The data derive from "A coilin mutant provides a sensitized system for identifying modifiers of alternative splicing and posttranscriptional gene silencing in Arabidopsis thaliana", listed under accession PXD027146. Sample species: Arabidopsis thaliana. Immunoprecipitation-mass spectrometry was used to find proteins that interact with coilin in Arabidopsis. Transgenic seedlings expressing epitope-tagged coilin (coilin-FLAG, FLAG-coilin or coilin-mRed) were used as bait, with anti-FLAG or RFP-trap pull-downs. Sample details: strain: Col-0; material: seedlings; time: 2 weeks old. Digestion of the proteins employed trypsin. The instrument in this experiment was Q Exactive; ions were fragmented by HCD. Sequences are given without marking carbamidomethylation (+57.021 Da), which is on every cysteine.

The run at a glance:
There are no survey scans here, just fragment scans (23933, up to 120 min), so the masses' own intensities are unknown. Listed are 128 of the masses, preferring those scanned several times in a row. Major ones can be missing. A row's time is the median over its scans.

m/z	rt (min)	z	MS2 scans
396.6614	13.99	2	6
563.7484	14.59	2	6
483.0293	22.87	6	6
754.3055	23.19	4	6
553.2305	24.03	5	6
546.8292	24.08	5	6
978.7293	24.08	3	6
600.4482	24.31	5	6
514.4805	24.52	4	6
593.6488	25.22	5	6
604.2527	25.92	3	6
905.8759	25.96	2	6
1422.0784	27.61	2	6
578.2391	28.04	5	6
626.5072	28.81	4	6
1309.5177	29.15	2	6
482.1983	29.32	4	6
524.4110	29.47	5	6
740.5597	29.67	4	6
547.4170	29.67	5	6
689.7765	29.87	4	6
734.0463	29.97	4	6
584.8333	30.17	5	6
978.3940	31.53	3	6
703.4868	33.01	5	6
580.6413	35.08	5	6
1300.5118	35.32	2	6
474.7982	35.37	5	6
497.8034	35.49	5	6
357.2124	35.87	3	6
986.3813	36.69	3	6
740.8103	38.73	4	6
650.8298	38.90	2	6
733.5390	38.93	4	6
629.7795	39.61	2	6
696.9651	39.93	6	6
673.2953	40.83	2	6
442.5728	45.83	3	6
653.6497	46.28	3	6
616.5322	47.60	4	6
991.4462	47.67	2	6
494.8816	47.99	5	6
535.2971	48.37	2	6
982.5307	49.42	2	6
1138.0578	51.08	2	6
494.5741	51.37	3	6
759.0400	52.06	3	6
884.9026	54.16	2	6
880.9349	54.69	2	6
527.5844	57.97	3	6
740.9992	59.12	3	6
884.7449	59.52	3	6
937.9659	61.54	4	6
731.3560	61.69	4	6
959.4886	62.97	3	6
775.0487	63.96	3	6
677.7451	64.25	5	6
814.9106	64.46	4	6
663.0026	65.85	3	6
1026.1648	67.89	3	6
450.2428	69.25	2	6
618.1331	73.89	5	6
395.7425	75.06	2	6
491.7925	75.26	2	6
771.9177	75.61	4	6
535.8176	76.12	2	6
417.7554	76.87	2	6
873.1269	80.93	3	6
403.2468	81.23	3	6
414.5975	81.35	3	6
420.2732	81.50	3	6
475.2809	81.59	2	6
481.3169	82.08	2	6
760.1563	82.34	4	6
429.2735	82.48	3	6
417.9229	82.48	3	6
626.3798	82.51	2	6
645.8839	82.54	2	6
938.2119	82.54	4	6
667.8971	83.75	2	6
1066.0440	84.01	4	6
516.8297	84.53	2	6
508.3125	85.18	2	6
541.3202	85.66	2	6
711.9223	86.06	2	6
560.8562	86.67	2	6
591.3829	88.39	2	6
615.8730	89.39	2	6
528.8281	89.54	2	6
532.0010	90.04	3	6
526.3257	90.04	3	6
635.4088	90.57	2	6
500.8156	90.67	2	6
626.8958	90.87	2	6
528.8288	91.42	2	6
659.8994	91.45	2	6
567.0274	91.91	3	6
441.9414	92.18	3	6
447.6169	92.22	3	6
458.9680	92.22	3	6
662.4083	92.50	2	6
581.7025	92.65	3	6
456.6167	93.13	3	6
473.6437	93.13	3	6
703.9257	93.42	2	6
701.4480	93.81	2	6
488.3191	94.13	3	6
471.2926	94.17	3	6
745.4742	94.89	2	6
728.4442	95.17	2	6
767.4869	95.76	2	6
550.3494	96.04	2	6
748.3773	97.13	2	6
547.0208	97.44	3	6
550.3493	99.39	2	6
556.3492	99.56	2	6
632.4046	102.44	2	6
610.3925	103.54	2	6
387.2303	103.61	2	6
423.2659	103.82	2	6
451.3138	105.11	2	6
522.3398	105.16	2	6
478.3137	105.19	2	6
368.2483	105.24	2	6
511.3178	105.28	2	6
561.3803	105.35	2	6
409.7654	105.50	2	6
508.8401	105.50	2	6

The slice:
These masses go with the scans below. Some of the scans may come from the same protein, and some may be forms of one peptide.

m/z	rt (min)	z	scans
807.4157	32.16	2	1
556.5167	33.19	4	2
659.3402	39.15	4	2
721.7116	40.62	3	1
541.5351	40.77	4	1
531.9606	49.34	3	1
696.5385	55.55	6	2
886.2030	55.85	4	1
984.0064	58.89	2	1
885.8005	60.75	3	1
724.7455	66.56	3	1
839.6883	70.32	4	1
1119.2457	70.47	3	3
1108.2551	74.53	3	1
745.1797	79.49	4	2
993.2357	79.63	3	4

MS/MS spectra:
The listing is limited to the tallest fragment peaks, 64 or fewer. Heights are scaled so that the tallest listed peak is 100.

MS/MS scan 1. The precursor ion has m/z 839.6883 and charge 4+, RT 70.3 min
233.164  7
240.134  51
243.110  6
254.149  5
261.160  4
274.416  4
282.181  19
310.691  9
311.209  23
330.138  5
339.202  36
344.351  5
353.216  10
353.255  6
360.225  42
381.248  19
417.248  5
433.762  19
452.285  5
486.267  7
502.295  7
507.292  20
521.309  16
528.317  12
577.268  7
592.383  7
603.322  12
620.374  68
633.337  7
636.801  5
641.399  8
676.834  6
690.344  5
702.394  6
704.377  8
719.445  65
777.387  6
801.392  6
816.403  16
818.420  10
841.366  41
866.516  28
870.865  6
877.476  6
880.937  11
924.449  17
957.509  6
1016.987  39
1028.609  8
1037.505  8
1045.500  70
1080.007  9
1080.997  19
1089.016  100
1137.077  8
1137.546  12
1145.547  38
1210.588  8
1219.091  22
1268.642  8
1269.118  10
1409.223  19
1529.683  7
Peak annotations: y4 at 502.295 | y5 at 633.337 | y6 at 704.377 | y7 at 818.420 | y14(2+) at 816.403 | y15(2+) at 880.937 | y16(2+) at 924.449 | y18(2+) at 1016.987 | y19(2+) at 1045.500 | y20(2+) at 1089.016 | y21(2+) at 1145.547 | y22(2+) at 1219.091 | y23(2+) at 1268.642 | y26(2+) at 1409.223 | y7-NH3 at 801.392 | y20-H2O(2+) at 1080.007 | y22-NH3(2+) at 1210.588 | b6-H2O at 521.309 | int PAA at 240.134 | int GGQ at 243.110 | int PAI at 282.181 | int SGGQ at 330.138 | int VPAA at 339.202 | int IVF at 360.225 | int VPAI at 381.248 | int PAAVPA at 507.292 | int PAIVF at 528.317 | int PAIVFL at 641.399
What it could be: {"TVPAAVPAIVFLSGGQSEEEATRNLNAMNQLK": "probable"}
From: Fructose-bisphosphate aldolase 8, cytosolic (FBA8, Q9LF98) (or a close relative)

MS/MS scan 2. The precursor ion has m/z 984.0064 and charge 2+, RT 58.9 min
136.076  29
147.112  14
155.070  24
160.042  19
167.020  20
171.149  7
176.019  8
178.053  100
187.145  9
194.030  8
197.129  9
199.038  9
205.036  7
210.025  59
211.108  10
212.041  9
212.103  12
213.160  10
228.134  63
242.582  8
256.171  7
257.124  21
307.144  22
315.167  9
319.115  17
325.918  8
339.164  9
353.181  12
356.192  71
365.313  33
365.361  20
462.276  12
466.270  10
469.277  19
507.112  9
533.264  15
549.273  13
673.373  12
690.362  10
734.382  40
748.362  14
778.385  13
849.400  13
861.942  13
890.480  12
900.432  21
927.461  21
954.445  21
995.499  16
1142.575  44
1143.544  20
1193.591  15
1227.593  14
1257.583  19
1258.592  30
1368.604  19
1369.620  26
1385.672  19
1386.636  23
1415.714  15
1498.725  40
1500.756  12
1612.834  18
Peak annotations: y1 at 147.112 | y2 at 307.144 | y4 at 549.273 | y6 at 734.382 | y8 at 995.499 | y9 at 1142.575 | y10 at 1257.583 | y11 at 1385.672 | y12 at 1498.725 | b2 at 228.134 | b3 at 356.192 | b4 at 469.277 | y11-NH3 at 1368.604 | y14-NH3(2+) at 861.942 | b2-NH3 at 211.108 | b3-NH3 at 339.164 | int GKE at 315.167 | y10 isotope at 1258.592
What it could be: {"VQQLLQDFFNGKELCK": "confident"}
From: Heat shock 70 kDa protein 1 (HSP70-1, P22953) (or a close relative)

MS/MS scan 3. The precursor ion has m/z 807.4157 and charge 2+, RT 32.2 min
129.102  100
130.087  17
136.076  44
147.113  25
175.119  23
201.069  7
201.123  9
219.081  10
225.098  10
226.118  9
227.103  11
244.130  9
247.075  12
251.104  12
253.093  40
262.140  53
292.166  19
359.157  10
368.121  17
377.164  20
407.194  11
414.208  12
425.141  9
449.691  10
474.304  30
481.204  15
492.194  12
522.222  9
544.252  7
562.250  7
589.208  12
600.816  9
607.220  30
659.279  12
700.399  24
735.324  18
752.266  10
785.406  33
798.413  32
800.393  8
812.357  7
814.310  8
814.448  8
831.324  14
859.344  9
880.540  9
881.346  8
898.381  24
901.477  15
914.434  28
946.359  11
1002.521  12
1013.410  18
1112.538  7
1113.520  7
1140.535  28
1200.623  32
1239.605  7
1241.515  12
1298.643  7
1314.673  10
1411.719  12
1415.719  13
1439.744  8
Peak annotations: y1 at 175.119 | y4 at 474.304 | y6 at 700.399 | y7 at 814.448 | y8 at 901.477 | y9 at 1002.521 | y11 at 1200.623 | y11(2+) at 600.816 | y12 at 1314.673 | y13 at 1415.719 | b3 at 414.208 | b7 at 800.393 | b8 at 914.434 | b10 at 1140.535 | b11 at 1239.605 | b10-NH3(2+) at 562.250 | a10 at 1112.538 | prec-H2O(2+) at 798.413
What it could be: {"[+42.0106]-RTNPTTSNPEVSIR": "confident"}
From: ATP synthase subunit beta, chloroplastic (atpB, P19366)

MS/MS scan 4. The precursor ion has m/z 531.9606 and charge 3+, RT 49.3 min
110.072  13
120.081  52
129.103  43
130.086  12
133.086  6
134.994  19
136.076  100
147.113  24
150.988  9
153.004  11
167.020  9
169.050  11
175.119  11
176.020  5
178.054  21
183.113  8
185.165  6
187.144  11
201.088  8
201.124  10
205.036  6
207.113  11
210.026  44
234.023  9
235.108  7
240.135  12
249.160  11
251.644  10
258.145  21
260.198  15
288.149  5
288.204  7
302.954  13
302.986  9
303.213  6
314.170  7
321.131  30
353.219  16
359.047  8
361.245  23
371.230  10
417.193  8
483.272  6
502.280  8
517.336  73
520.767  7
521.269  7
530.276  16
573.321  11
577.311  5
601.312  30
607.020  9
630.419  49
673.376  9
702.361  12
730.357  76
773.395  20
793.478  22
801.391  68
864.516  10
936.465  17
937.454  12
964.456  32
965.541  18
Peak annotations: y1 at 147.113 | y2 at 260.198 | y3 at 361.245 | y5 at 517.336 | y6 at 630.419 | y7 at 793.478 | y8 at 864.516 | b2 at 288.149 | b3 at 417.193 | b4 at 530.276 | b5 at 601.312 | b6 at 730.357 | b7 at 801.391 | b8 at 964.456 | y1-H2O at 129.103 | y1-NH3 at 130.086 | a4 at 502.280 | a5 at 573.321 | a6 at 702.361 | a7 at 773.395 | a8 at 936.465 | int VT-H2O at 183.113 | int AE at 201.088 | int VT at 201.124 | int AY-CO at 207.113 | int AY at 235.108 | int GVT-H2O at 240.135 | int GVT at 258.145 | int EIA at 314.170 | int LGVT at 371.230 | Y immonium at 136.076
What it could be: {"MREIAEAYLGVTIK": "confident"}
From: Heat shock 70 kDa protein 1 (HSP70-1, P22953)

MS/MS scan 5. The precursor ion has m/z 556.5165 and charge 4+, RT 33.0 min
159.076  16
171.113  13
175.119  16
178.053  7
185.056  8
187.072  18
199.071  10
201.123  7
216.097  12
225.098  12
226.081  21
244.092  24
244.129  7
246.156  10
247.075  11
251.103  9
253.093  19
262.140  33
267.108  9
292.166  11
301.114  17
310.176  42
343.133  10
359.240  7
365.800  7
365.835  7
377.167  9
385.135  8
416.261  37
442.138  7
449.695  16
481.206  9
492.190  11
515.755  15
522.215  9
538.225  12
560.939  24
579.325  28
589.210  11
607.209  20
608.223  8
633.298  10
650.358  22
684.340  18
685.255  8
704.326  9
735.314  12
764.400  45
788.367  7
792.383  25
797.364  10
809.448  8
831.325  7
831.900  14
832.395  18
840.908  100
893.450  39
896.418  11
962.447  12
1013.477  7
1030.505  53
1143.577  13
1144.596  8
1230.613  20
Peak annotations: y1 at 175.119 | y2 at 246.156 | y3 at 359.240 | y4 at 416.261 | y5 at 579.325 | y6 at 650.358 | y7 at 764.400 | y8 at 893.450 | y9 at 1030.505 | y9(2+) at 515.755 | y10 at 1143.577 | y11 at 1230.613 | y12(2+) at 684.340 | y14(2+) at 792.383 | y15(2+) at 840.908 | y15(3+) at 560.939 | y17(2+) at 962.447 | b2 at 171.113 | y9-NH3 at 1013.477 | y15-H2O(2+) at 831.900 | y15-NH3(2+) at 832.395 | y16-H2O(2+) at 896.418 | int GE-CO at 159.076 | int GE at 187.072 | int SI at 201.123 | int EN-CO at 216.097 | int HS at 225.098 | int EN-H2O at 226.081 | int EN at 244.092 | int EH at 267.108 | int GEN at 301.114 | int PSEHS at 538.225
What it could be: {"IGENEPSEHSIHENAYGLAR": "confident"}
From: Fructose-bisphosphate aldolase 8, cytosolic (FBA8, Q9LF98)

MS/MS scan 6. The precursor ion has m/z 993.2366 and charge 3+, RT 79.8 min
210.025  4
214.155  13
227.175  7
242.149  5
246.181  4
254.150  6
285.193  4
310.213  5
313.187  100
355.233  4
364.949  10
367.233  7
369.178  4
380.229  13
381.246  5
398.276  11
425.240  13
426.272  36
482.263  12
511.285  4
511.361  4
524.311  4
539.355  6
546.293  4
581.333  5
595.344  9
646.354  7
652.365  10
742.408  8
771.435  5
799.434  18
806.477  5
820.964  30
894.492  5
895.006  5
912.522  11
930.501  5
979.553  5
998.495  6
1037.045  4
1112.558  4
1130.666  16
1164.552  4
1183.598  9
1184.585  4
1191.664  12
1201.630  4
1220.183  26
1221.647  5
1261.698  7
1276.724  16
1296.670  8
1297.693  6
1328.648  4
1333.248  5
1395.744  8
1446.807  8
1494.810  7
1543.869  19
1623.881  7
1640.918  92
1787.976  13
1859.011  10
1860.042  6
Peak annotations: y2 at 246.181 | y7 at 806.477 | y10 at 1130.666 | y11 at 1261.698 | y13 at 1446.807 | y14 at 1543.869 | y15 at 1640.918 | y15(2+) at 820.964 | y16 at 1787.976 | y16(2+) at 894.492 | y17 at 1859.011 | y18(2+) at 979.553 | y22(2+) at 1191.664 | y23(2+) at 1220.183 | y24(2+) at 1276.724 | y25(2+) at 1333.248 | b3 at 313.187 | b4 at 426.272 | b5 at 539.355 | y15-NH3 at 1623.881 | a3 at 285.193 | a4 at 398.276 | a5 at 511.361 | int QI-CO at 214.155 | int II at 227.175 | int QI at 242.149 | int GPV at 254.150 | int PVL at 310.213 | int QII at 355.233 | int IGPV at 367.233 | int PPGK at 380.229 | int IIGP at 381.246 | int PVLD at 425.240 | int PVLDV at 524.311 | int PVLDVA at 595.344
What it could be: {"IAQIIGPVLDVAFPPGKMPNIYNALVVK": "confident"}
From: ATP synthase subunit beta, chloroplastic (atpB, P19366)

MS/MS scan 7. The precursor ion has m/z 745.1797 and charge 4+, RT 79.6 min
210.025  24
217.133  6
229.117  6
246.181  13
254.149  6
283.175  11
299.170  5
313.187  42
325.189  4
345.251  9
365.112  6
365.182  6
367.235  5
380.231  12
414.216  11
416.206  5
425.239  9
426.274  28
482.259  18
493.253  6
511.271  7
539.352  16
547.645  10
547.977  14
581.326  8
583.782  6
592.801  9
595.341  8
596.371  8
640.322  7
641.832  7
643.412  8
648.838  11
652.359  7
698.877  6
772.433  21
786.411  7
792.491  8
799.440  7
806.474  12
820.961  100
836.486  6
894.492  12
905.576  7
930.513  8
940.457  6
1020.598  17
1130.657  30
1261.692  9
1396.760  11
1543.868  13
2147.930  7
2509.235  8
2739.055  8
Same neutral mass as scan 6, at another charge and at about the same time. Shared peaks include scan 6's b5, y2, y7, y10, y11, y14, y15(2+) and y16(2+).
Peak annotations: y2 at 246.181 | y3 at 345.251 | y6 at 643.412 | y7 at 806.474 | y10 at 1130.657 | y11 at 1261.692 | y14 at 1543.868 | y14(2+) at 772.433 | y15(2+) at 820.961 | y15(3+) at 547.645 | y16(2+) at 894.492 | b3 at 313.187 | b4 at 426.274 | b5 at 539.352 | b6 at 596.371 | b8 at 792.491 | b9 at 905.576 | b10 at 1020.598 | int LD at 229.117 | int GPV at 254.149 | int PGK at 283.175 | int NAL at 299.170 | int PNI at 325.189 | int IGPV at 367.235 | int PPGK at 380.231 | int PGKM at 414.216 | int PVLD at 425.239 | int PPGKM at 511.271 | int PVLDVA at 595.341 | y15(3+) isotope at 547.977
What it could be: {"IAQIIGPVLDVAFPPGKMPNIYNALVVK": "confident"}
From: ATP synthase subunit beta, chloroplastic (atpB, P19366)

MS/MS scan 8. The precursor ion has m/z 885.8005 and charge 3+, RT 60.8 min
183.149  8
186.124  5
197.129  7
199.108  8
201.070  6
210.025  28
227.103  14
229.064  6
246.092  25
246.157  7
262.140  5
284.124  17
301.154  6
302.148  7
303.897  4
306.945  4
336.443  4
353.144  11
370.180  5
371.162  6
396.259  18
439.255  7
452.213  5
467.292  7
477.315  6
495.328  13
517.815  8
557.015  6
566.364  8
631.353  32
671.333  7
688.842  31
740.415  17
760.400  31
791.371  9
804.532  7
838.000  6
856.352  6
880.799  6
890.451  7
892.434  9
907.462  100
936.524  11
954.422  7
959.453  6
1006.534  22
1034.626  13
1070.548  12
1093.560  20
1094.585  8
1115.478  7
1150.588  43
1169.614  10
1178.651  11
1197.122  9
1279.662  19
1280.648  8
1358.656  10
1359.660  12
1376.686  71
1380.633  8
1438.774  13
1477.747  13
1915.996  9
Peak annotations: y2 at 246.157 | y6 at 631.353 | y7 at 760.400 | y8 at 907.462 | y9 at 1006.534 | y10 at 1093.560 | y11 at 1150.588 | y13 at 1376.686 | y13(2+) at 688.842 | y14 at 1477.747 | y18 at 1915.996 | b2 at 246.092 | b7 at 740.415 | b9 at 936.524 | b11 at 1178.651 | y8-NH3 at 890.451 | y13-H2O at 1358.656 | y13-NH3 at 1359.660 | b2-NH3 at 229.064 | b23-NH3(2+) at 1197.122 | int GK at 186.124 | int VP at 197.129 | int TP at 199.108 | int PE at 227.103 | int PEG at 284.124 | int PIGK at 396.259 | int PVLE at 439.255 | int PIGKV at 495.328
What it could be: {"MNPIGKVPVLETPEGSVFESNAIAR": "confident"}
From: Probable elongation factor 1-gamma 1 (At1g09640, O04487)

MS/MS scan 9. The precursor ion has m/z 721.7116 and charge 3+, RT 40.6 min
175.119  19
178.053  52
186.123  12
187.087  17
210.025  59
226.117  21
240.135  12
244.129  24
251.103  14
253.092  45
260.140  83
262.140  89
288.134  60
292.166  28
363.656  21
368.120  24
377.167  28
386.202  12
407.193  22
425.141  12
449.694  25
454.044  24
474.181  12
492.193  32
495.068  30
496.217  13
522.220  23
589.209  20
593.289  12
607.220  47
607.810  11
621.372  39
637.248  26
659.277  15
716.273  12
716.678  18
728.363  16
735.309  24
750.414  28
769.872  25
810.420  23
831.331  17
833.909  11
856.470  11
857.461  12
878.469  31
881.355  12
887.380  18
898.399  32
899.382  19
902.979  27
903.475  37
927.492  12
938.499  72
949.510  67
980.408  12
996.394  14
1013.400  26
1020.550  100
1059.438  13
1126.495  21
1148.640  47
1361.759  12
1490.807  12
Peak annotations: y1 at 175.119 | y5 at 621.372 | y6 at 750.414 | y7 at 878.469 | y8 at 949.510 | y9 at 1020.550 | y10 at 1148.640 | y12 at 1361.759 | y13 at 1490.807 | y14(2+) at 810.420 | y16(2+) at 902.979 | y17(2+) at 938.499 | b2 at 288.134 | b11(2+) at 607.810 | b8-H2O at 898.399 | b8-NH3 at 899.382 | a2 at 260.140 | int AGKE at 386.202 | y16(2+) isotope at 903.475
What it could be: {"TWAGKEENVKAAQEALYVR": "confident"}
From: Fructose-bisphosphate aldolase 8, cytosolic (FBA8, Q9LF98)

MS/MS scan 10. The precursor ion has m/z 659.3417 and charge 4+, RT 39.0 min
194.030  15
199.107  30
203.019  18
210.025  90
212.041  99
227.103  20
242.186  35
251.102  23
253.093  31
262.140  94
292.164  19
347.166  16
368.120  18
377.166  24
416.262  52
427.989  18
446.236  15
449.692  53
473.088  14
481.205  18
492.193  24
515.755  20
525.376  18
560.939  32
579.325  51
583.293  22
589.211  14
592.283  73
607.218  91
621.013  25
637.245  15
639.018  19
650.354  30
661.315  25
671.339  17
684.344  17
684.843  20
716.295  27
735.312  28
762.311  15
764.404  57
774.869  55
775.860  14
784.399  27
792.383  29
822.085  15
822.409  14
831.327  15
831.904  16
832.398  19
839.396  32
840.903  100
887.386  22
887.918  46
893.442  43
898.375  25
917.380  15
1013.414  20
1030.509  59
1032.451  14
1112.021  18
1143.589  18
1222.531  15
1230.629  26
Compared with scan 5, this peptide measures about 411.30 Da heavier. Shared peaks include scan 5's y9, y9(2+), y10, y11, y12(2+), y14(2+), y15(2+) and y15(3+).
Peak annotations: y4 at 416.262 | y5 at 579.325 | y6 at 650.354 | y7 at 764.404 | y8 at 893.442 | y9 at 1030.509 | y9(2+) at 515.755 | y10 at 1143.589 | y11 at 1230.629 | y12(2+) at 684.344 | y14(2+) at 792.383 | y15(2+) at 840.903 | y15(3+) at 560.939 | y20(2+) at 1112.021 | y22(3+) at 822.085 | b5 at 525.376 | y15-H2O(2+) at 831.904 | y15-NH3(2+) at 832.398 | y12(2+) isotope at 684.843
What it could be: {"AVLKIGENEPSEHSIHENAYGLAR": "probable"}
From: Fructose-bisphosphate aldolase 8, cytosolic (FBA8, Q9LF98)

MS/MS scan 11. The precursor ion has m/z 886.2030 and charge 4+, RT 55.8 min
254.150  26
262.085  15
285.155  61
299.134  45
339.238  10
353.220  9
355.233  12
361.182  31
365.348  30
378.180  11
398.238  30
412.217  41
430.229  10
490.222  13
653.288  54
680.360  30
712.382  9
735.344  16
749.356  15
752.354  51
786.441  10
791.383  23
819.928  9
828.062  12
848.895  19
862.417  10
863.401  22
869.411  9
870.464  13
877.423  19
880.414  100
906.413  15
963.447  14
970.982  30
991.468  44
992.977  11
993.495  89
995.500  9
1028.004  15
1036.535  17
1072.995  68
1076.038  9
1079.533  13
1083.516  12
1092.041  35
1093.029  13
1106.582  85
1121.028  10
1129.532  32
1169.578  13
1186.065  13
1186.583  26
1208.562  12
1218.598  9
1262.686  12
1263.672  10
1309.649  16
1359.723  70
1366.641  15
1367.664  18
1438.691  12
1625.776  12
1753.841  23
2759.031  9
Peak annotations: y3 at 361.182 | y4 at 490.222 | y5 at 653.288 | y6 at 752.354 | y7 at 880.414 | y8 at 993.495 | y9 at 1106.582 | y12 at 1359.723 | y12(2+) at 680.360 | b4 at 430.229 | b17(2+) at 970.982 | b18(2+) at 1028.004 | b19(2+) at 1092.041 | b22(2+) at 1218.598 | b3-H2O at 299.134 | b4-H2O at 412.217 | b19-NH3(2+) at 1083.516 | int PGV at 254.150 | int LIQ at 355.233
What it could be: {"NTTIPTKKEQVFSTYSDNQPGVLIQVYEGER": "probable"}
From: Heat shock 70 kDa protein 1 (HSP70-1, P22953) (or a close relative)

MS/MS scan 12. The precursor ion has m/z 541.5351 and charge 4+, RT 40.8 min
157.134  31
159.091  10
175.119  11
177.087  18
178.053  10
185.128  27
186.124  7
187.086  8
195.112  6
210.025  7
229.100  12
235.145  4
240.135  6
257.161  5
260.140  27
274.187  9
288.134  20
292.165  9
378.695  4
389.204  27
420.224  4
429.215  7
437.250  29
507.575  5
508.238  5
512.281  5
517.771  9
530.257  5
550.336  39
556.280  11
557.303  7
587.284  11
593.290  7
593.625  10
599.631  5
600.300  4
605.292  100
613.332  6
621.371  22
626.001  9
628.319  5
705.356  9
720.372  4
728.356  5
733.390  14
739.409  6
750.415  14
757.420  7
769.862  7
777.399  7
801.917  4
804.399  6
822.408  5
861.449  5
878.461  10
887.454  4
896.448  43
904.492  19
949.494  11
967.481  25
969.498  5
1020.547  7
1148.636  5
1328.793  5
Same neutral mass as scan 9, at another charge and at about the same time. Shared peaks include scan 9's b2, y1, y5, y6, y9 and y10.
Peak annotations: y1 at 175.119 | y2 at 274.187 | y3 at 437.250 | y4 at 550.336 | y5 at 621.371 | y6 at 750.415 | y9 at 1020.547 | y10 at 1148.636 | y17(3+) at 626.001 | b2 at 288.134 | y2-NH3 at 257.161 | y3-NH3 at 420.224 | y6-NH3 at 733.390 | y7-NH3 at 861.449 | y14-NH3(2+) at 801.917 | a2 at 260.140 | W immonium at 159.091
What it could be: {"TWAGKEENVKAAQEALYVR": "confident"}
From: Fructose-bisphosphate aldolase 8, cytosolic (FBA8, Q9LF98)

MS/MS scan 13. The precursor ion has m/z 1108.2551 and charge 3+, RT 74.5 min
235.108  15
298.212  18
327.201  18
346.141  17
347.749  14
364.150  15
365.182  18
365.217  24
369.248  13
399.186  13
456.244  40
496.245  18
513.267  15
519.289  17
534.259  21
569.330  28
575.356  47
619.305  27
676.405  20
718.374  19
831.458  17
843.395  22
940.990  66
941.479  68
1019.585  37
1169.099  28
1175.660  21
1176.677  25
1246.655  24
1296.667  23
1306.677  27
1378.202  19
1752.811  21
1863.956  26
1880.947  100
Peak annotations: y5 at 575.356 | y6 at 676.405 | y9 at 1019.585 | y11 at 1175.660 | y17 at 1880.947 | y17(2+) at 940.990 | y23(2+) at 1246.655 | b3 at 298.212 | b4 at 369.248 | b6 at 569.330 | b8 at 831.458 | y17-NH3 at 1863.956 | int KTP at 327.201 | int AEY-H2O at 346.141 | int AEY at 364.150 | int DVPS at 399.186 | int VQID at 456.244
What it could be: {"ALIAAEYVGVQIDVPSDFQMGVTNKTPAFLK": "probable"}
From: Probable elongation factor 1-gamma 1 (At1g09640, O04487)

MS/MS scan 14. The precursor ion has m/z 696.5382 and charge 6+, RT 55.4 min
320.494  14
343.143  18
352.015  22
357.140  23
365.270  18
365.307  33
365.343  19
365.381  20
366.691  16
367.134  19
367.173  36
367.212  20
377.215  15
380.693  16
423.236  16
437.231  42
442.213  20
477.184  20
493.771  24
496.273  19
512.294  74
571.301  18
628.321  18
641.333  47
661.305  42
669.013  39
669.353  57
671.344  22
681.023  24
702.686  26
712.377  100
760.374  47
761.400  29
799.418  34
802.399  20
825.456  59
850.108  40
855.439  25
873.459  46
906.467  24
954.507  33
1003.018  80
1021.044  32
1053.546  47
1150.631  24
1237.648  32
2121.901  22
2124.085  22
Peak annotations: y4 at 512.294 | y5 at 641.333 | y6 at 712.377 | y7 at 825.456 | y10 at 1150.631 | y11 at 1237.648 | y18(2+) at 954.507 | y19(2+) at 1003.018 | y19(3+) at 669.013 | y20(2+) at 1053.546 | y20(3+) at 702.686 | b6 at 661.305 | b7 at 760.374 | b7(2+) at 380.693 | b8 at 873.459 | b8(2+) at 437.231 | b9(2+) at 493.771 | b8-H2O at 855.439 | b12-H2O(2+) at 628.321 | int PNM at 343.143 | int PGSD at 357.140 | int PNMV at 442.213 | int SDHH at 477.184 | y19(3+) isotope at 669.353
What it could be: {"ALSDHHVLLEGTLLKPNMVTPGSDSPKVSPEVIAEHTVR": "probable"}
From: Fructose-bisphosphate aldolase 8, cytosolic (FBA8, Q9LF98)

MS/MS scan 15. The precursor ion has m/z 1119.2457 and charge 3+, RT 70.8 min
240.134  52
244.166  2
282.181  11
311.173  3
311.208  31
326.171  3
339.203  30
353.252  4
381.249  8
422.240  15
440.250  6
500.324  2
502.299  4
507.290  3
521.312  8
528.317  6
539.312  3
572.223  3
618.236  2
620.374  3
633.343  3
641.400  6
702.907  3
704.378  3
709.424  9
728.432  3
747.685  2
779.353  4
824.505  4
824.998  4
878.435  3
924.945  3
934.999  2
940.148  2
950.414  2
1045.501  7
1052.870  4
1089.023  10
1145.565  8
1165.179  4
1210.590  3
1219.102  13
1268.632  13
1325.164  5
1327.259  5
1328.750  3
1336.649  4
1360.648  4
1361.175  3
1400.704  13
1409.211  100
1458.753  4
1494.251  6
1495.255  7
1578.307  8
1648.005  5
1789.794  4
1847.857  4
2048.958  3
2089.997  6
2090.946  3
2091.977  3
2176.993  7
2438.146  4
Same neutral mass as scan 1, at another charge and at about the same time. Shared peaks include scan 1's y5, y6, y19(2+), y20(2+), y21(2+), y22(2+), y23(2+) and y26(2+).
Peak annotations: y4 at 502.299 | y5 at 633.343 | y6 at 704.378 | y16 at 1847.857 | y19 at 2089.997 | y19(2+) at 1045.501 | y20 at 2176.993 | y20(2+) at 1089.023 | y21(2+) at 1145.565 | y22(2+) at 1219.102 | y23(2+) at 1268.632 | y24(2+) at 1325.164 | y26(2+) at 1409.211 | y27(2+) at 1458.753 | y28(2+) at 1494.251 | y30(2+) at 1578.307 | b5 at 440.250 | b6 at 539.312 | y22-NH3(2+) at 1210.590 | y26-NH3(2+) at 1400.704 | b5-H2O at 422.240 | b6-H2O at 521.312 | int PAA at 240.134 | int PAI at 282.181 | int VPAA at 339.203 | int VPAI at 381.249 | int PAAVPA at 507.290 | int PAIVF at 528.317 | int PAIVFL at 641.400
What it could be: {"TVPAAVPAIVFLSGGQSEEEATRNLNAMNQLK": "probable"}
From: Fructose-bisphosphate aldolase 8, cytosolic (FBA8, Q9LF98) (or a close relative)

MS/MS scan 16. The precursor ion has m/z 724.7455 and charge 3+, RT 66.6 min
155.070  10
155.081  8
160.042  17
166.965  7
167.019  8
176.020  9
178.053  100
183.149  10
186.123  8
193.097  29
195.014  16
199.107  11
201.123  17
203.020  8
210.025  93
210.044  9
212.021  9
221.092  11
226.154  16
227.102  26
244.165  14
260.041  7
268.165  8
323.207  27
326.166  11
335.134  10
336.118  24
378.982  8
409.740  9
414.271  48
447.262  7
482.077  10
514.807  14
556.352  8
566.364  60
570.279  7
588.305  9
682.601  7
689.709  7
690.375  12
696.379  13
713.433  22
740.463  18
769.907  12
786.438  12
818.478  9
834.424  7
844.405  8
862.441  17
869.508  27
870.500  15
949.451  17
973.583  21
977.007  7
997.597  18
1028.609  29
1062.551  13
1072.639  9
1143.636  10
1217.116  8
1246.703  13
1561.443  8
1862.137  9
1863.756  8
Peak annotations: y4 at 414.271 | y8 at 740.463 | y9 at 869.508 | y10 at 997.597 | b6 at 588.305 | b8 at 834.424 | b9 at 949.451 | b10 at 1062.551 | b6-H2O at 570.279
What it could be: {"SSDGKLFVDILKEGGVLPGIK": "probable"}
From: Fructose-bisphosphate aldolase 8, cytosolic (FBA8, Q9LF98)

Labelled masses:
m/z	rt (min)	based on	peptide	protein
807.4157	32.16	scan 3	[+42.0106]-RTNPTTSNPEVSIR	atpB
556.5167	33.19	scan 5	IGENEPSEHSIHENAYGLAR	FBA8
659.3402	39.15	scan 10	AVLKIGENEPSEHSIHENAYGLAR	FBA8
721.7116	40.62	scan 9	TWAGKEENVKAAQEALYVR	FBA8
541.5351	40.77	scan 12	TWAGKEENVKAAQEALYVR	FBA8
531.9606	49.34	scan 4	MREIAEAYLGVTIK	HSP70-1
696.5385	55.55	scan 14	ALSDHHVLLEGTLLKPNMVTPGSDSPKVSPEVIAEHTVR	FBA8
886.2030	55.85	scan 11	NTTIPTKKEQVFSTYSDNQPGVLIQVYEGER	HSP70-1 (or a close relative)
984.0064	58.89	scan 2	VQQLLQDFFNGKELCK	HSP70-1 (or a close relative)
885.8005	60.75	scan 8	MNPIGKVPVLETPEGSVFESNAIAR	At1g09640
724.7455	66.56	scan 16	SSDGKLFVDILKEGGVLPGIK	FBA8
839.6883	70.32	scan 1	TVPAAVPAIVFLSGGQSEEEATRNLNAMNQLK	FBA8 (or a close relative)
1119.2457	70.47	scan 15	TVPAAVPAIVFLSGGQSEEEATRNLNAMNQLK	FBA8 (or a close relative)
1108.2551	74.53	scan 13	ALIAAEYVGVQIDVPSDFQMGVTNKTPAFLK	At1g09640
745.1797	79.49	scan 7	IAQIIGPVLDVAFPPGKMPNIYNALVVK	atpB
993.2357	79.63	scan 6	IAQIIGPVLDVAFPPGKMPNIYNALVVK	atpB

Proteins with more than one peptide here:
- Scans 1, 5, 9, 10, 12, 14, 15 and 16: 6 peptides of Fructose-bisphosphate aldolase 8, cytosolic (FBA8, Q9LF98). These scans cover residues 83-103, 145-168, 211-249, 254-285 and 307-325 of its 358 residues. 1 of the peptides could also come from a close relative.
- Scans 2, 4 and 11: 3 peptides of Heat shock 70 kDa protein 1 (HSP70-1, P22953). These scans cover residues 131-144, 352-367 and 423-453 of its 651 residues. 2 of the peptides could also come from a close relative.
- Scans 3, 6 and 7: 2 peptides of ATP synthase subunit beta, chloroplastic (atpB, P19366). These scans cover residues 2-15 and 23-50 of its 498 residues.
- Scans 8 and 13: 2 peptides of Probable elongation factor 1-gamma 1 (At1g09640, O04487). These scans cover residues 17-72 of its 414 residues.